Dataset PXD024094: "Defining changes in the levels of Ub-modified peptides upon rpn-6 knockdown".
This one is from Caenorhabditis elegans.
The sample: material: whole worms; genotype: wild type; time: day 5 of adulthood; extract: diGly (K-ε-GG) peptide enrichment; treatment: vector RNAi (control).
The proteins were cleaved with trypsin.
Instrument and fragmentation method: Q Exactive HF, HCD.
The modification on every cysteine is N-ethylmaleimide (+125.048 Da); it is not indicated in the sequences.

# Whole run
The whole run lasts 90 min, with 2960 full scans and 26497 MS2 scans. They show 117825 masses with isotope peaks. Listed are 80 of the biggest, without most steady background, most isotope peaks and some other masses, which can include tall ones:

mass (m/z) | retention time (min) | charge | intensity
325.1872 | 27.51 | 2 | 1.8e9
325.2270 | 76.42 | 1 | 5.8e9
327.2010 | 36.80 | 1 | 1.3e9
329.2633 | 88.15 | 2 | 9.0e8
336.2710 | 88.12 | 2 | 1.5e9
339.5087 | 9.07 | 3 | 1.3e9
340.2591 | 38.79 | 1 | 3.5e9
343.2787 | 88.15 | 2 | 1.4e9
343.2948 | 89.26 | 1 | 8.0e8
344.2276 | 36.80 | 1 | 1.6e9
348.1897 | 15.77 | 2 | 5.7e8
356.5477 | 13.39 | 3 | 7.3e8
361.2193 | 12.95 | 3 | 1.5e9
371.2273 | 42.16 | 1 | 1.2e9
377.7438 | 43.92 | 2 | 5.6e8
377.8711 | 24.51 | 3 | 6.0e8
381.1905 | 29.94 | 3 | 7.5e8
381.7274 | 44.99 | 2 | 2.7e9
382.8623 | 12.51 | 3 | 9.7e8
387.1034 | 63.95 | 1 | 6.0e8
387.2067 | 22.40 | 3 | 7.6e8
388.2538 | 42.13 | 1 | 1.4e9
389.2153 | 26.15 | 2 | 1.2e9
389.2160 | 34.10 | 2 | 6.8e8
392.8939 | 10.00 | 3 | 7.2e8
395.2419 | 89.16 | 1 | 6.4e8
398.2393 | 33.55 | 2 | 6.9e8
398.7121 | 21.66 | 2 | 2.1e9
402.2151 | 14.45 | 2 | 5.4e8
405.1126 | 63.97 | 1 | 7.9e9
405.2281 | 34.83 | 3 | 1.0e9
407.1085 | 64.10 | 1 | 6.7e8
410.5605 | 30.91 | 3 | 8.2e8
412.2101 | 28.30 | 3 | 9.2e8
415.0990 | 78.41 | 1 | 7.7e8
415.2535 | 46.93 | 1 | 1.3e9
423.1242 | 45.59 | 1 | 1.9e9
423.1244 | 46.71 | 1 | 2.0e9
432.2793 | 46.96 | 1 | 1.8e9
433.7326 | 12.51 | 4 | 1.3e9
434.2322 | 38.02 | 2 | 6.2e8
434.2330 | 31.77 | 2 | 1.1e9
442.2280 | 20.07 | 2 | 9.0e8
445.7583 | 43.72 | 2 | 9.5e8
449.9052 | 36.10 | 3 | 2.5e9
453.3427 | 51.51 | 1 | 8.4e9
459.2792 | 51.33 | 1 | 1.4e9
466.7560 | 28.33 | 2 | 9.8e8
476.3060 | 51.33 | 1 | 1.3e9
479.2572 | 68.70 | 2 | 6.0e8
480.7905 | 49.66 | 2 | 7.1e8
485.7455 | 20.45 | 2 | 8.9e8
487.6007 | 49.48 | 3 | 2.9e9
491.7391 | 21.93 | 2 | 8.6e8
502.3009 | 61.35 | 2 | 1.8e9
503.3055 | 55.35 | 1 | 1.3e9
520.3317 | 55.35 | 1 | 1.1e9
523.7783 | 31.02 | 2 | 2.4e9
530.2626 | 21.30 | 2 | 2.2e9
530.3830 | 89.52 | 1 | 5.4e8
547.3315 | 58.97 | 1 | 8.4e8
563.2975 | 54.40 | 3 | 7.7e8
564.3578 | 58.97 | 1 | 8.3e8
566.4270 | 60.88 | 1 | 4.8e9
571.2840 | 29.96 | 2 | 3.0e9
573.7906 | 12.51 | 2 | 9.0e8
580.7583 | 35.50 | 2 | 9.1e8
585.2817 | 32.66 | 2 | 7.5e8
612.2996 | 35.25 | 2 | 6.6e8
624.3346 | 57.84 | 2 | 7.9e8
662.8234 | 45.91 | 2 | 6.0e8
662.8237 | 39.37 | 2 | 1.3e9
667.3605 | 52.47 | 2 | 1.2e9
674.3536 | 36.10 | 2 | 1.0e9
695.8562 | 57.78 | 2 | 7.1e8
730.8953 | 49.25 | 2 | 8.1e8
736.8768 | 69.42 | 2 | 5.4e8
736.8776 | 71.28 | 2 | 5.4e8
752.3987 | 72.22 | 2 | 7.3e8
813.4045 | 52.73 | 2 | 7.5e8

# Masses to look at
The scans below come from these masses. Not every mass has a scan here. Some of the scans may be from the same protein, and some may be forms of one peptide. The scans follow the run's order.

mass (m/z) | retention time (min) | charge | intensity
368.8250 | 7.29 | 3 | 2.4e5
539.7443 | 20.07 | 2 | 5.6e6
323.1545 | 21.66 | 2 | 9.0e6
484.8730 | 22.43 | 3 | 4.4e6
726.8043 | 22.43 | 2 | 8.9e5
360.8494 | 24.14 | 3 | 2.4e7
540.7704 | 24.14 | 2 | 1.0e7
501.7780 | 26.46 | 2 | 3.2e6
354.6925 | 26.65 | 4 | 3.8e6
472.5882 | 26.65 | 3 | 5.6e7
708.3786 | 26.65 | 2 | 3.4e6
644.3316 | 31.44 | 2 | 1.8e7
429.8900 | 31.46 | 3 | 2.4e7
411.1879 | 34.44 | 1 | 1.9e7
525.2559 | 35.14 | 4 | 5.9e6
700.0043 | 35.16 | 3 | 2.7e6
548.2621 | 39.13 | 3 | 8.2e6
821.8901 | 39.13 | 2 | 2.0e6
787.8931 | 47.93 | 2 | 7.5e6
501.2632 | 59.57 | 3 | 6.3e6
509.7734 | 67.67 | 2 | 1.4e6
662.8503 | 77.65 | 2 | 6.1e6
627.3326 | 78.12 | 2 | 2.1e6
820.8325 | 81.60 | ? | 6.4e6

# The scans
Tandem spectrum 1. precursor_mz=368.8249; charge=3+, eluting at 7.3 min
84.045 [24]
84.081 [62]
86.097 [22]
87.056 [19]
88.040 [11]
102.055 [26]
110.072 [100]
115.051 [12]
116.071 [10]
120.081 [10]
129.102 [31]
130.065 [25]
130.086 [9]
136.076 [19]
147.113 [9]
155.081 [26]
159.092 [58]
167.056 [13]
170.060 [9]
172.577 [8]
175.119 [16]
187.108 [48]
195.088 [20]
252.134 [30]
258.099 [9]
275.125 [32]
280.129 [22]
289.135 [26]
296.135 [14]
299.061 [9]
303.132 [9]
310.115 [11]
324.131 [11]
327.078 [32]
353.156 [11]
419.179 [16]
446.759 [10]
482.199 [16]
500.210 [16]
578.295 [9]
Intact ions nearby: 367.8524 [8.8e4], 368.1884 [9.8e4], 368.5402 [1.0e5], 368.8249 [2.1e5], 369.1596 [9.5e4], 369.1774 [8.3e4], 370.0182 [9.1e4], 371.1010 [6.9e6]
Hits: {"HHSGWEGHTG": 0.65, "none of these": 0.35}
Source protein: Protein pat-12 (pat-12, Q95QA6), if the peptide is right
Peak labels: y5 (500.21), b2 (275.13), b4 (419.18), b5(2+) (303.13), y3-H2O (296.14), y4-H2O (353.16), y5-H2O (482.20), b3-H2O(2+) (172.58), internal-EGH (324.13), immonium E-H2O (84.05), immonium E (102.06), immonium H (110.07), immonium W (159.09)

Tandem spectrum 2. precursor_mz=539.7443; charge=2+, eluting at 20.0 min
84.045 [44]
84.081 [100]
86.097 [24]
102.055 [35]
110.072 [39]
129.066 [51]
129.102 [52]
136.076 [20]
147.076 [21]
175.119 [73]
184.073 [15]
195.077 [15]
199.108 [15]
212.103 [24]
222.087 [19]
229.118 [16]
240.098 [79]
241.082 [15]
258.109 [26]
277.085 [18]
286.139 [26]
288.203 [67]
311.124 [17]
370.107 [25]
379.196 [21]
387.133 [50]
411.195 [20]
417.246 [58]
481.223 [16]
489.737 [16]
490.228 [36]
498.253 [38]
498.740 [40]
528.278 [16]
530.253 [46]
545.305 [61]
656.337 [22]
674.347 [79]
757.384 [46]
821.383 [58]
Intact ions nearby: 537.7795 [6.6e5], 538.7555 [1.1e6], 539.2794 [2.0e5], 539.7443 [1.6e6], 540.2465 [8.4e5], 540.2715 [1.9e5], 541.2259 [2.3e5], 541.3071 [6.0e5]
Hits: {"EQM[+15.9949]EQELR": 0.99}
Source protein: Troponin T (tnt-2, Q7Z072)
Peak labels: y1 (175.12), y2 (288.20), y3 (417.25), y4 (545.31), y5 (674.35), y6 (821.38), y6(2+) (411.20), b2 (258.11), y4-NH3 (528.28), y5-H2O (656.34), y6-CH4SO (757.38), y6-CH4SO(2+) (379.20), b2-H2O (240.10), b2-NH3 (241.08), b3-H2O (387.13), a1 (102.06), internal-M[+15.9949]E (277.09), immonium E-H2O (84.05), immonium L/I (86.10)

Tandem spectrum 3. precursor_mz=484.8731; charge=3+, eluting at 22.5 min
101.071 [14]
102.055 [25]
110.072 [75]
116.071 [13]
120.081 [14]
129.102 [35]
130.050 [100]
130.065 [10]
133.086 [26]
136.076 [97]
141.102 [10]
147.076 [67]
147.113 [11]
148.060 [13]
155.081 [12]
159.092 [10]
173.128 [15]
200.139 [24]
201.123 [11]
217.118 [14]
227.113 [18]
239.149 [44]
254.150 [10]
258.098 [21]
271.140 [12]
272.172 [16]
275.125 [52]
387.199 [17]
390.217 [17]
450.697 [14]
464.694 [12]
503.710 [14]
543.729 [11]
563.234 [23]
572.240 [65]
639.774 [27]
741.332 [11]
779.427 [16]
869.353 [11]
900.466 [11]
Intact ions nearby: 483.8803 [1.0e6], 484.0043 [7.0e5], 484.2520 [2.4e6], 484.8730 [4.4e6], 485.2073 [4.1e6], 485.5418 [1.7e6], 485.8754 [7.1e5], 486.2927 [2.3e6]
Hits: {"HHSGWEGHTGGYQ": 0.90}
Source protein: Protein pat-12 (pat-12, Q95QA6)
Peak labels: y1 (147.08), b2 (275.13), b8(2+) (464.69), b10(2+) (543.73), b11(2+) (572.24), y1-NH3 (130.05), b11-H2O(2+) (563.23), immonium Q (101.07), immonium E (102.06), immonium H (110.07), immonium Y (136.08), immonium W (159.09)

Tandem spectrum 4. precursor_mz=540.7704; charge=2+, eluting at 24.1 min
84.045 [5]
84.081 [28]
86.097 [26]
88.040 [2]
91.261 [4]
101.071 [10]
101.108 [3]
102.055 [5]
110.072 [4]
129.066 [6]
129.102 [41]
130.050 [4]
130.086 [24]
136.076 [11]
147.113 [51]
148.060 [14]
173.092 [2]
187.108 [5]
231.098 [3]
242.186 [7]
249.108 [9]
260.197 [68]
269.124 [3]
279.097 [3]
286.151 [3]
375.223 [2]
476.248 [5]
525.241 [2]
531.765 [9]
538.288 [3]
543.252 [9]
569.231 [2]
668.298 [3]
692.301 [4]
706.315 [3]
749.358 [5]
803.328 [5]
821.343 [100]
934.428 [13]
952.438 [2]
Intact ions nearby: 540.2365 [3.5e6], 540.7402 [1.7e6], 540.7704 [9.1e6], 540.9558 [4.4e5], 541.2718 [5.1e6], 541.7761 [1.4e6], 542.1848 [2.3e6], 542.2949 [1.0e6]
Hits: {"ERQEYDLK": 0.99}
Source protein: Troponin T (tnt-2, Q7Z072)
Peak labels: y1 (147.11), y2 (260.20), y3 (375.22), y4 (538.29), y7(2+) (476.25), b2 (286.15), b4 (543.25), b5 (706.32), b6 (821.34), b7 (934.43), y1-H2O (129.10), y1-NH3 (130.09), y2-H2O (242.19), b2-NH3 (269.12), b4-H2O (525.24), b6-H2O (803.33), a1 (102.06), precursor-H2O(2+) (531.77), internal-YD (279.10), immonium E-H2O (84.05), immonium K-NH3 (84.08), immonium L/I (86.10), immonium D (88.04), immonium Q (101.07), immonium K (101.11), immonium Y (136.08)

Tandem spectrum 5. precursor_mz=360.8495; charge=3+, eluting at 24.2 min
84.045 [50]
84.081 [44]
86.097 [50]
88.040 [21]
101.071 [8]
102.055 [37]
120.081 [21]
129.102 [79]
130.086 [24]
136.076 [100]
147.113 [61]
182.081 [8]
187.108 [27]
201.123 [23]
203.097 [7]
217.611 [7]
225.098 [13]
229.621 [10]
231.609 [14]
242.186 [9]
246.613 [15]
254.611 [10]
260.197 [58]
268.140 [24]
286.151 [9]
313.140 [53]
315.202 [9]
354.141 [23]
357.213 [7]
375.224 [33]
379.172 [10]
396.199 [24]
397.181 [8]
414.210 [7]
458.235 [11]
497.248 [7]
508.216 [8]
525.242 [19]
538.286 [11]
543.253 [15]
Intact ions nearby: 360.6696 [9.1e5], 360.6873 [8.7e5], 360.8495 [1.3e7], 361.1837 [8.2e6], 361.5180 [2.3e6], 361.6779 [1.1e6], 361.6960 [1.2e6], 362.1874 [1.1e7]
The same neutral mass as scan 4, in a different charge state and at about the same time. Shared peaks include scan 4's b2, b4, y1, y2, y3 and y4.
Hits: {"ERQEYDLK": 0.99}
Source protein: Troponin T (tnt-2, Q7Z072)
Peak labels: y1 (147.11), y2 (260.20), y3 (375.22), y4 (538.29), b2 (286.15), b3 (414.21), b4 (543.25), y1-H2O (129.10), y1-NH3 (130.09), y2-H2O (242.19), y3-H2O (357.21), b2-H2O (268.14), b3-H2O (396.20), b3-NH3 (397.18), b4-H2O (525.24), a1 (102.06), immonium E-H2O (84.05), immonium K-NH3 (84.08), immonium L/I (86.10), immonium D (88.04), immonium Q (101.07), immonium Y (136.08)

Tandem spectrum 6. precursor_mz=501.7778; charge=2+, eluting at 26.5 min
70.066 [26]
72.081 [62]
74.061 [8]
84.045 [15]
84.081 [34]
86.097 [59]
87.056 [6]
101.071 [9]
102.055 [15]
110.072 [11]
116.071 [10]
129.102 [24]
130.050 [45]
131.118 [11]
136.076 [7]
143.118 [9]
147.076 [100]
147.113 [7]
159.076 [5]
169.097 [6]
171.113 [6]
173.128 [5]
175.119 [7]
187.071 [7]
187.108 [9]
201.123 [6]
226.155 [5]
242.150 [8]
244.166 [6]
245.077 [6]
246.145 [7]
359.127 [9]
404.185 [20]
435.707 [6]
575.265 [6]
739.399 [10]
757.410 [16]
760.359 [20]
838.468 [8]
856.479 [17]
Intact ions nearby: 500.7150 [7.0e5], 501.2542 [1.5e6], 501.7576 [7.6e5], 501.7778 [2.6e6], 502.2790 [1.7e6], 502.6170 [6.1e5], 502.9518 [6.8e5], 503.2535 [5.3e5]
Hits: {"KPTVTETVQ": 0.60, "none of these": 0.40}
Source protein: Protein pat-12 (pat-12, Q95QA6), if the peptide is right
Peak labels: y1 (147.08), y2 (246.15), b2 (226.16), b7 (757.41), b8 (856.48), y1-NH3 (130.05), b7-H2O (739.40), b8-H2O (838.47), internal-TV-CO (173.13), internal-TV (201.12), immonium P (70.07), immonium V (72.08), immonium T (74.06), immonium E-H2O (84.05), immonium K-NH3 (84.08), immonium Q (101.07), immonium E (102.06)

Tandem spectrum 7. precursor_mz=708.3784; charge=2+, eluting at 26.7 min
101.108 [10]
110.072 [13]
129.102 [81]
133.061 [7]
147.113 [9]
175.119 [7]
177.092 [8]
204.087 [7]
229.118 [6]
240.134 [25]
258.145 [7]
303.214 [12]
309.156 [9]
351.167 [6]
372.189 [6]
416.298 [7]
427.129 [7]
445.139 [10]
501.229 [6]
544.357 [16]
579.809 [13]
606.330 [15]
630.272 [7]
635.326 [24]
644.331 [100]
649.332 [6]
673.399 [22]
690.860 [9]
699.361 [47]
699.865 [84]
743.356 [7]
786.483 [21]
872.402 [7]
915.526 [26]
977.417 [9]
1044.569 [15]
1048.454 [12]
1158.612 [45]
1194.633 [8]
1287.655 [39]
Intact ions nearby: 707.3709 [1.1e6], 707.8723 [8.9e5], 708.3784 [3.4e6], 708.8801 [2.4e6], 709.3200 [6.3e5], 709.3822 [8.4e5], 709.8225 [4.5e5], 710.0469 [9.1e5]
Hits: {"KENEELEQIRK": 0.99}
Source protein: Troponin T (tnt-2, Q7Z072)
Peak labels: y1 (147.11), y2 (303.21), y3 (416.30), y4 (544.36), y5 (673.40), y6 (786.48), y7 (915.53), y8 (1044.57), y9 (1158.61), y9(2+) (579.81), y10 (1287.66), y10(2+) (644.33), b2 (258.15), b3 (372.19), b4 (501.23), b5 (630.27), b6 (743.36), b7 (872.40), b10(2+) (635.33), y1-H2O (129.10), b2-H2O (240.13), a1 (101.11), precursor-NH3(2+) (699.87)

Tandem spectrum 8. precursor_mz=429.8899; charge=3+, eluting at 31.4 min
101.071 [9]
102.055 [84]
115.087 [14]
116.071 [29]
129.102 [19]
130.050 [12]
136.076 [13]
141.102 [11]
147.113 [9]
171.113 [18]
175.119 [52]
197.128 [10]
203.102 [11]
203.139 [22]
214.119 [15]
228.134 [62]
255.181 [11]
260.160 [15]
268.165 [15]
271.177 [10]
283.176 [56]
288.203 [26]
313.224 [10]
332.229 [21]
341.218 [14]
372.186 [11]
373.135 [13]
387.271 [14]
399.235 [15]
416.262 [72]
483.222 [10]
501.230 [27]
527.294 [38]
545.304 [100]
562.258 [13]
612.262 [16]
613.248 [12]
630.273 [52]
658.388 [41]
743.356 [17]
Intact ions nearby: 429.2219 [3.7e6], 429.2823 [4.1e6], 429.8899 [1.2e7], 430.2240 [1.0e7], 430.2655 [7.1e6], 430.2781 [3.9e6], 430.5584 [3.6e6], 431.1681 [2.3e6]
Relative to scan 7, this peptide measures about 128.09 Da lighter. The peaks in common include scan 7's b3, b4, b5 and b6. Moved by the same mass: scan 7's y2 to 175.12 (y1 here), y3 to 288.20 (y2 here), y4 to 416.26 (y3 here), y5 to 545.30 (y4 here), y6 to 658.39 (y5 here).
Hits: {"KENEELEQIR": 0.99}
Source protein: Troponin T (tnt-2, Q7Z072)
Peak labels: y1 (175.12), y2 (288.20), y3 (416.26), y4 (545.30), y5 (658.39), b3 (372.19), b4 (501.23), b5 (630.27), b6 (743.36), y2-NH3 (271.18), y3-NH3 (399.24), y4-H2O (527.29), b4-H2O (483.22), b5-H2O (612.26), b5-NH3 (613.25), internal-ENE (373.14), immonium Q (101.07), immonium E (102.06)

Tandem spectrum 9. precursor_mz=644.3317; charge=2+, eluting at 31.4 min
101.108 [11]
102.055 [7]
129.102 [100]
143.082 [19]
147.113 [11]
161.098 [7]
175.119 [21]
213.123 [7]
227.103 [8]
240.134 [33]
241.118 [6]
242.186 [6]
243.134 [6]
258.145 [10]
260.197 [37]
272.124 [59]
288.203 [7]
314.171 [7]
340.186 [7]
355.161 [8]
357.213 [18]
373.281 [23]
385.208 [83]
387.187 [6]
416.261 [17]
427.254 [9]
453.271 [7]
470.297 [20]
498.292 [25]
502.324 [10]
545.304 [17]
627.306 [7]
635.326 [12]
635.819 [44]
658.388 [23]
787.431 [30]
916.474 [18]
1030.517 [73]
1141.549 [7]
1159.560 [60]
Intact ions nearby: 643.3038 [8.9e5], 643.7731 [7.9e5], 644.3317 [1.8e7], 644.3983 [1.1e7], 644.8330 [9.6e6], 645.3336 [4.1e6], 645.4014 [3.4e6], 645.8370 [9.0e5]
Same neutral mass as scan 8, in a different charge state and at about the same time. Recurring here: that scan's y1, y2, y3, y4 and y5.
Hits: {"KENEELEQIR": 0.99}
Source protein: Troponin T (tnt-2, Q7Z072)
Peak labels: y1 (175.12), y2 (288.20), y3 (416.26), y4 (545.30), y5 (658.39), y6 (787.43), y7 (916.47), y8 (1030.52), y9 (1159.56), b2 (258.15), y9-H2O (1141.55), b2-H2O (240.13), b2-NH3 (241.12), b3-NH3 (355.16), a1 (101.11), precursor-H2O(2+) (635.33), precursor-NH3(2+) (635.82), internal-EL (243.13), immonium E (102.06)

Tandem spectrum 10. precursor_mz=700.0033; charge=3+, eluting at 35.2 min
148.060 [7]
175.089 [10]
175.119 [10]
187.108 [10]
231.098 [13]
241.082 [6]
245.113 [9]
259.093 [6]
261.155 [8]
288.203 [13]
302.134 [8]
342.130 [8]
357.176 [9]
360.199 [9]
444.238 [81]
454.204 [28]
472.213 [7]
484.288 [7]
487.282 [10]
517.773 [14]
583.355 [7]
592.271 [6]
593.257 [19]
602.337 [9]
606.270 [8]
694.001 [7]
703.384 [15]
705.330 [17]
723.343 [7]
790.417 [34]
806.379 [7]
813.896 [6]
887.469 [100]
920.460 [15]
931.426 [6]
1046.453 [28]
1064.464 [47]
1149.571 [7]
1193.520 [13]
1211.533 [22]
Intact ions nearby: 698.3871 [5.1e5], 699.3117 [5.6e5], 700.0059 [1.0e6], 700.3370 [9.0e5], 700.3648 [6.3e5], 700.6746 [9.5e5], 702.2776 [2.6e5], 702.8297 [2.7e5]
Hits: {"EEGRPPGPEDFPSTK[+114.0429]QGR": 0.99}
Source protein: Protein pat-12 (pat-12, Q95QA6)
Peak labels: y1 (175.12), y3 (360.20), y4 (602.34), y5 (703.38), y6 (790.42), y7 (887.47), y7(2+) (444.24), y8(2+) (517.77), y9 (1149.57), y14(2+) (813.90), y16(2+) (920.46), b2 (259.09), b4 (472.21), b7 (723.34), b10 (1064.46), b11 (1211.53), b11(2+) (606.27), b2-H2O (241.08), b4-H2O (454.20), b7-H2O (705.33), b9-H2O (931.43), b10-H2O (1046.45), b11-H2O (1193.52), a2 (231.10), precursor-H2O(3+) (694.00), internal-PED (342.13), internal-PPGPED (593.26)

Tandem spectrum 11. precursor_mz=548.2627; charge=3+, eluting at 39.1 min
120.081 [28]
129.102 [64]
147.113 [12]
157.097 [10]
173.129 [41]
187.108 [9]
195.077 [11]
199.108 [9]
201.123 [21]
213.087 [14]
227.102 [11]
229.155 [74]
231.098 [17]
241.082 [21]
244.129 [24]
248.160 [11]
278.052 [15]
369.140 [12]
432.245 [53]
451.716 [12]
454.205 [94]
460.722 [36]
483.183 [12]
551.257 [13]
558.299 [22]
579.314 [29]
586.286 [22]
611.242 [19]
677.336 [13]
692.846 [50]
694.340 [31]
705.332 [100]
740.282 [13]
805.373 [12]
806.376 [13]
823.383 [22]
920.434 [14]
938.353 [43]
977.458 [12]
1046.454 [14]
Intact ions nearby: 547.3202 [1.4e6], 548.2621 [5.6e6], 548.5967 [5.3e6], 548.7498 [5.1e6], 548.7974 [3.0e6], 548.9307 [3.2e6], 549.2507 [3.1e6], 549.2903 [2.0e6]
Relative to scan 10, the neutral mass is about 455.22 Da lighter. Moved by the same mass, divided by the ion's charge: that scan's y4 to 147.11 (y1 here), y5 to 248.16 (y2 here), y7 to 432.25 (y4 here), y9 to 694.34 (y6 here), y14(2+) to 586.29 (y11(2+) here).
Hits: {"EEGRPPGPEDFPSTK": 0.99}
Source protein: Protein pat-12 (pat-12, Q95QA6)
Peak labels: y1 (147.11), y2 (248.16), y4 (432.25), y5 (579.31), y6 (694.34), y7 (823.38), y8 (920.43), y8(2+) (460.72), y9 (977.46), y11(2+) (586.29), y13(2+) (692.85), y1-H2O (129.10), y7-H2O (805.37), y8-H2O(2+) (451.72), b2-H2O (241.08), b4-H2O (454.21), b5-H2O (551.26), b7-H2O (705.33), b10-H2O (1046.45), a2 (231.10), internal-PE-CO (199.11), internal-PE (227.10), immonium F (120.08)

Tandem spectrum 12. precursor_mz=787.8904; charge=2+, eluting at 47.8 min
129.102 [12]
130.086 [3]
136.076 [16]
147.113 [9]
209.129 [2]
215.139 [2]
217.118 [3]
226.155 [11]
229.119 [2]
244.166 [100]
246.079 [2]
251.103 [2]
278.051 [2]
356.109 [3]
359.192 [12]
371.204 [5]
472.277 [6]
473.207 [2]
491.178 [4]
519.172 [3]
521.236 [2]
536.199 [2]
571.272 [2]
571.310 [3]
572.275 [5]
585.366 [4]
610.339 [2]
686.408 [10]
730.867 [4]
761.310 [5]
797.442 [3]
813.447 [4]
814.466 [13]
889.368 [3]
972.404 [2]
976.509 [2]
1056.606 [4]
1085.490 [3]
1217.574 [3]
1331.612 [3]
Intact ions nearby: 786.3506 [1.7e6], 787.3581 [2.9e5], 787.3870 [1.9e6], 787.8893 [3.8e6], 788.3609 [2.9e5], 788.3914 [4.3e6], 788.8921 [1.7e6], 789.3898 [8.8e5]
Hits: {"[-17.0265]-QEDYK[+114.0429]QTIIDPK": 0.99}
Source protein: Protein pat-12 (pat-12, Q95QA6)
Peak labels: y1 (147.11), y2 (244.17), y3 (359.19), y4 (472.28), y5 (585.37), y6 (686.41), y7 (814.47), y8 (1056.61), y9(2+) (610.34), b3 (356.11), b4 (519.17), b5 (761.31), b6 (889.37), b10 (1331.61), y1-H2O (129.10), y1-NH3 (130.09), y2-H2O (226.16), y7-NH3 (797.44), b7-H2O (972.40), b8-H2O (1085.49), a4 (491.18), internal-TI (215.14), internal-ID (229.12), internal-K[+114.0429]Q (371.20), internal-DYK[+114.0429] (521.24), immonium Y (136.08)

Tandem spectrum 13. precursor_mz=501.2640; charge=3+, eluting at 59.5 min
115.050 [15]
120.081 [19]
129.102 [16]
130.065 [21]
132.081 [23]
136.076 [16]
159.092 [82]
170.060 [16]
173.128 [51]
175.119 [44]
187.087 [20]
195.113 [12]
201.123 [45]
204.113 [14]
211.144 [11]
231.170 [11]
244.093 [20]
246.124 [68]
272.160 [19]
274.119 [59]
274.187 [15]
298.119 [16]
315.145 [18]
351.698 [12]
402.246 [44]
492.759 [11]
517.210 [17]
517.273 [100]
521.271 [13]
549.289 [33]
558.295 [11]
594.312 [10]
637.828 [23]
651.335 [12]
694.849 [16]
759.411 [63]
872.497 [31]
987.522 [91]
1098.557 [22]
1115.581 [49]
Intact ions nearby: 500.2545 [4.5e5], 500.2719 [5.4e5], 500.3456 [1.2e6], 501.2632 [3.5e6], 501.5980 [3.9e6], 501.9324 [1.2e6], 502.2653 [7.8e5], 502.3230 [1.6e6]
Hits: {"ISWQDLK[+114.0429]DQVR": 0.99}
Source protein: Probable splicing factor, arginine/serine-rich 1 (rsp-1, Q23121)
Peak labels: y1 (175.12), y2 (274.19), y3 (402.25), y4 (517.27), y5 (759.41), y6 (872.50), y7 (987.52), y8 (1115.58), y8(2+) (558.30), y9(2+) (651.34), y10(2+) (694.85), b2 (201.12), y8-NH3 (1098.56), y8-H2O(2+) (549.29), a2 (173.13), internal-QD (244.09), internal-SW-CO (246.12), internal-SW (274.12), internal-WQ (315.15), immonium W (159.09)

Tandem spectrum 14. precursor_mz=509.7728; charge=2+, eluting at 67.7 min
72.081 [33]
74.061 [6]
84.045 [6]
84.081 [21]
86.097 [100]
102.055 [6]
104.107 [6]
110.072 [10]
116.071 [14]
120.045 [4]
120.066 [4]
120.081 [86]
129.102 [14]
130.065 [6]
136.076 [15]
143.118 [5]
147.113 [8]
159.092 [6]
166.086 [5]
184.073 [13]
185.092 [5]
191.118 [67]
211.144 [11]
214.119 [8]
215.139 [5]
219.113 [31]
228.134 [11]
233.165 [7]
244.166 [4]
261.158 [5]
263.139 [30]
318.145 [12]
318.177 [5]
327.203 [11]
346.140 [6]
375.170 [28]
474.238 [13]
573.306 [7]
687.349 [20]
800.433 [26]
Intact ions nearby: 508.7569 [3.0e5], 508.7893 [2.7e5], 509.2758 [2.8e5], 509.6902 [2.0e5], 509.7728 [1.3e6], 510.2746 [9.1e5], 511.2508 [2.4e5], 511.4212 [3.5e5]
Hits: {"AFLNVVCK": 0.99}
Source protein: Troponin T (tnt-2, Q7Z072)
Peak labels: y1 (147.11), y2 (375.17), y3 (474.24), y4 (573.31), y5 (687.35), y6 (800.43), b2 (219.11), y1-H2O (129.10), a2 (191.12), internal-NV (214.12), internal-LN (228.13), internal-FL-CO (233.17), internal-FL (261.16), internal-LNV (327.20), immonium V (72.08), immonium K-NH3 (84.08), immonium L/I (86.10), immonium F (120.08)

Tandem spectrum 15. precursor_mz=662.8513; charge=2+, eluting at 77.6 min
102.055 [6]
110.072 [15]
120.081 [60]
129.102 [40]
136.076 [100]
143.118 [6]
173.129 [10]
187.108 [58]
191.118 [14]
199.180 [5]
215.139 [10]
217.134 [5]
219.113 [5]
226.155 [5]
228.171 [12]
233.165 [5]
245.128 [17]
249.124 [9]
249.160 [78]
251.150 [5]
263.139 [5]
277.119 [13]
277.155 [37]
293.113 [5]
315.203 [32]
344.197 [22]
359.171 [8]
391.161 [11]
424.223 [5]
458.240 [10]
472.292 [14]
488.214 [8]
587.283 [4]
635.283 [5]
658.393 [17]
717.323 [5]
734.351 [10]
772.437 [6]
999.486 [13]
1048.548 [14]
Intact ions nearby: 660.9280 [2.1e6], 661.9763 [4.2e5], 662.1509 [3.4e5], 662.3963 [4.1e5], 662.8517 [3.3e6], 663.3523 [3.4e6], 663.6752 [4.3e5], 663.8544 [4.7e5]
Hits: {"YLFENPFVKPA": 0.99}
Source protein: Troponin T (tnt-2, Q7Z072)
Peak labels: y2 (187.11), y3 (315.20), y6 (658.39), y7 (772.44), y9 (1048.55), b2 (277.16), b3 (424.22), a2 (249.16), internal-PF-CO (217.13), internal-KP (226.16), internal-VK (228.17), internal-PF (245.13), internal-FE-CO (249.12), internal-FE (277.12), internal-PFV (344.20), internal-NPF (359.17), internal-FEN (391.16), internal-NPFV (458.24), internal-PFVK (472.29), internal-FENP (488.21), immonium E (102.06), immonium F (120.08), immonium Y (136.08)

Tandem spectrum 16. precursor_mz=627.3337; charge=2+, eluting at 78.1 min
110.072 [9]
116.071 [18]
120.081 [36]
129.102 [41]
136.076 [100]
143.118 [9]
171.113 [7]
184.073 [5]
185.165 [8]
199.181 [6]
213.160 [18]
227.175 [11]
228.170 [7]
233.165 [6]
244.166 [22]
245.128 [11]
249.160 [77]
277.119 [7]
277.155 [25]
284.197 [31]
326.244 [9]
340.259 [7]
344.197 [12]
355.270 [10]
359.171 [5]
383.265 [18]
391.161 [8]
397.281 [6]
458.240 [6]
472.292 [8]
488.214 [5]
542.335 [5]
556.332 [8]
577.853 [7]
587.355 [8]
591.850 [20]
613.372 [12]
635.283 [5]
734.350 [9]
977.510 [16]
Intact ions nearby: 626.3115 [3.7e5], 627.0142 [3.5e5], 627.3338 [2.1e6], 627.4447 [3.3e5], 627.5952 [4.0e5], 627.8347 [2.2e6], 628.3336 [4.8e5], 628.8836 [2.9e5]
Relative to scan 15, this peptide measures about 71.04 Da lighter. Recurring here: scan 15's b2. Moved by the same mass: scan 15's y2 to 116.07 (y1 here), y3 to 244.17 (y2 here), y6 to 587.36 (y5 here), y9 to 977.51 (y8 here).
Hits: {"YLFENPFVKP": 0.65, "none of these": 0.35}
Source protein: Troponin T (tnt-2, Q7Z072), if the peptide is right
Peak labels: y1 (116.07), y2 (244.17), y5 (587.36), y8 (977.51), b2 (277.16), y4-H2O (472.29), a2 (249.16), internal-VK (228.17), internal-PF (245.13), internal-FE (277.12), internal-PFV (344.20), internal-NPF (359.17), internal-FEN (391.16), internal-NPFV (458.24), internal-FENP (488.21), immonium F (120.08), immonium Y (136.08)

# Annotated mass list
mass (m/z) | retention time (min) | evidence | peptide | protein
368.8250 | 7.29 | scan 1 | HHSGWEGHTG (uncertain) | pat-12, if the peptide is right
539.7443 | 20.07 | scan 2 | EQM[+15.9949]EQELR | tnt-2
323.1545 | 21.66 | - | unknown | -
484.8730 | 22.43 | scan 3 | HHSGWEGHTGGYQ | pat-12
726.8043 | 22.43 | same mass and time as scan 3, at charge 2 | HHSGWEGHTGGYQ | pat-12
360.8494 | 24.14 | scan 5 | ERQEYDLK | tnt-2
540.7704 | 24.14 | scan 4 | ERQEYDLK | tnt-2
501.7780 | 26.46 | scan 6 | KPTVTETVQ (uncertain) | pat-12, if the peptide is right
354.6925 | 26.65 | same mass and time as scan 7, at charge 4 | KENEELEQIRK | tnt-2
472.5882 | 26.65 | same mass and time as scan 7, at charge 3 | KENEELEQIRK | tnt-2
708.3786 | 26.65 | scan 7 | KENEELEQIRK | tnt-2
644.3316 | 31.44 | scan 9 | KENEELEQIR | tnt-2
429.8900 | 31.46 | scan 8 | KENEELEQIR | tnt-2
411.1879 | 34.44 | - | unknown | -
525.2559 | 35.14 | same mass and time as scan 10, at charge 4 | EEGRPPGPEDFPSTK[+114.0429]QGR | pat-12
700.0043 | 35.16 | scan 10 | EEGRPPGPEDFPSTK[+114.0429]QGR | pat-12
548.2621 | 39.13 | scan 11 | EEGRPPGPEDFPSTK | pat-12
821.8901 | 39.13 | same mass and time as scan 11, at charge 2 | EEGRPPGPEDFPSTK | pat-12
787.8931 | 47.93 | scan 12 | [-17.0265]-QEDYK[+114.0429]QTIIDPK | pat-12
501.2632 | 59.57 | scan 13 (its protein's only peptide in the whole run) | ISWQDLK[+114.0429]DQVR | rsp-1 (rests on one peptide)
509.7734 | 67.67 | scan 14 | AFLNVVCK | tnt-2
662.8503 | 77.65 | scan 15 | YLFENPFVKPA | tnt-2
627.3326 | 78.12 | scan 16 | YLFENPFVKP (uncertain) | tnt-2, if the peptide is right
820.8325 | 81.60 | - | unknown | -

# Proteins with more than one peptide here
- Scans 2, 4, 5, 7, 8, 9, 14 and 15: 6 peptides of Troponin T (tnt-2, Q7Z072). These scans cover residues 103-110, 222-229, 267-274, 327-337 and 354-364 of its 428 residues. Scan 16 may belong here too.
- Scans 3, 10, 11 and 12: 4 peptides of Protein pat-12 (pat-12, Q95QA6). These scans cover residues 22-39, 84-95 and 399-411 of its 663 residues. Scans 1 and 6 may belong here too.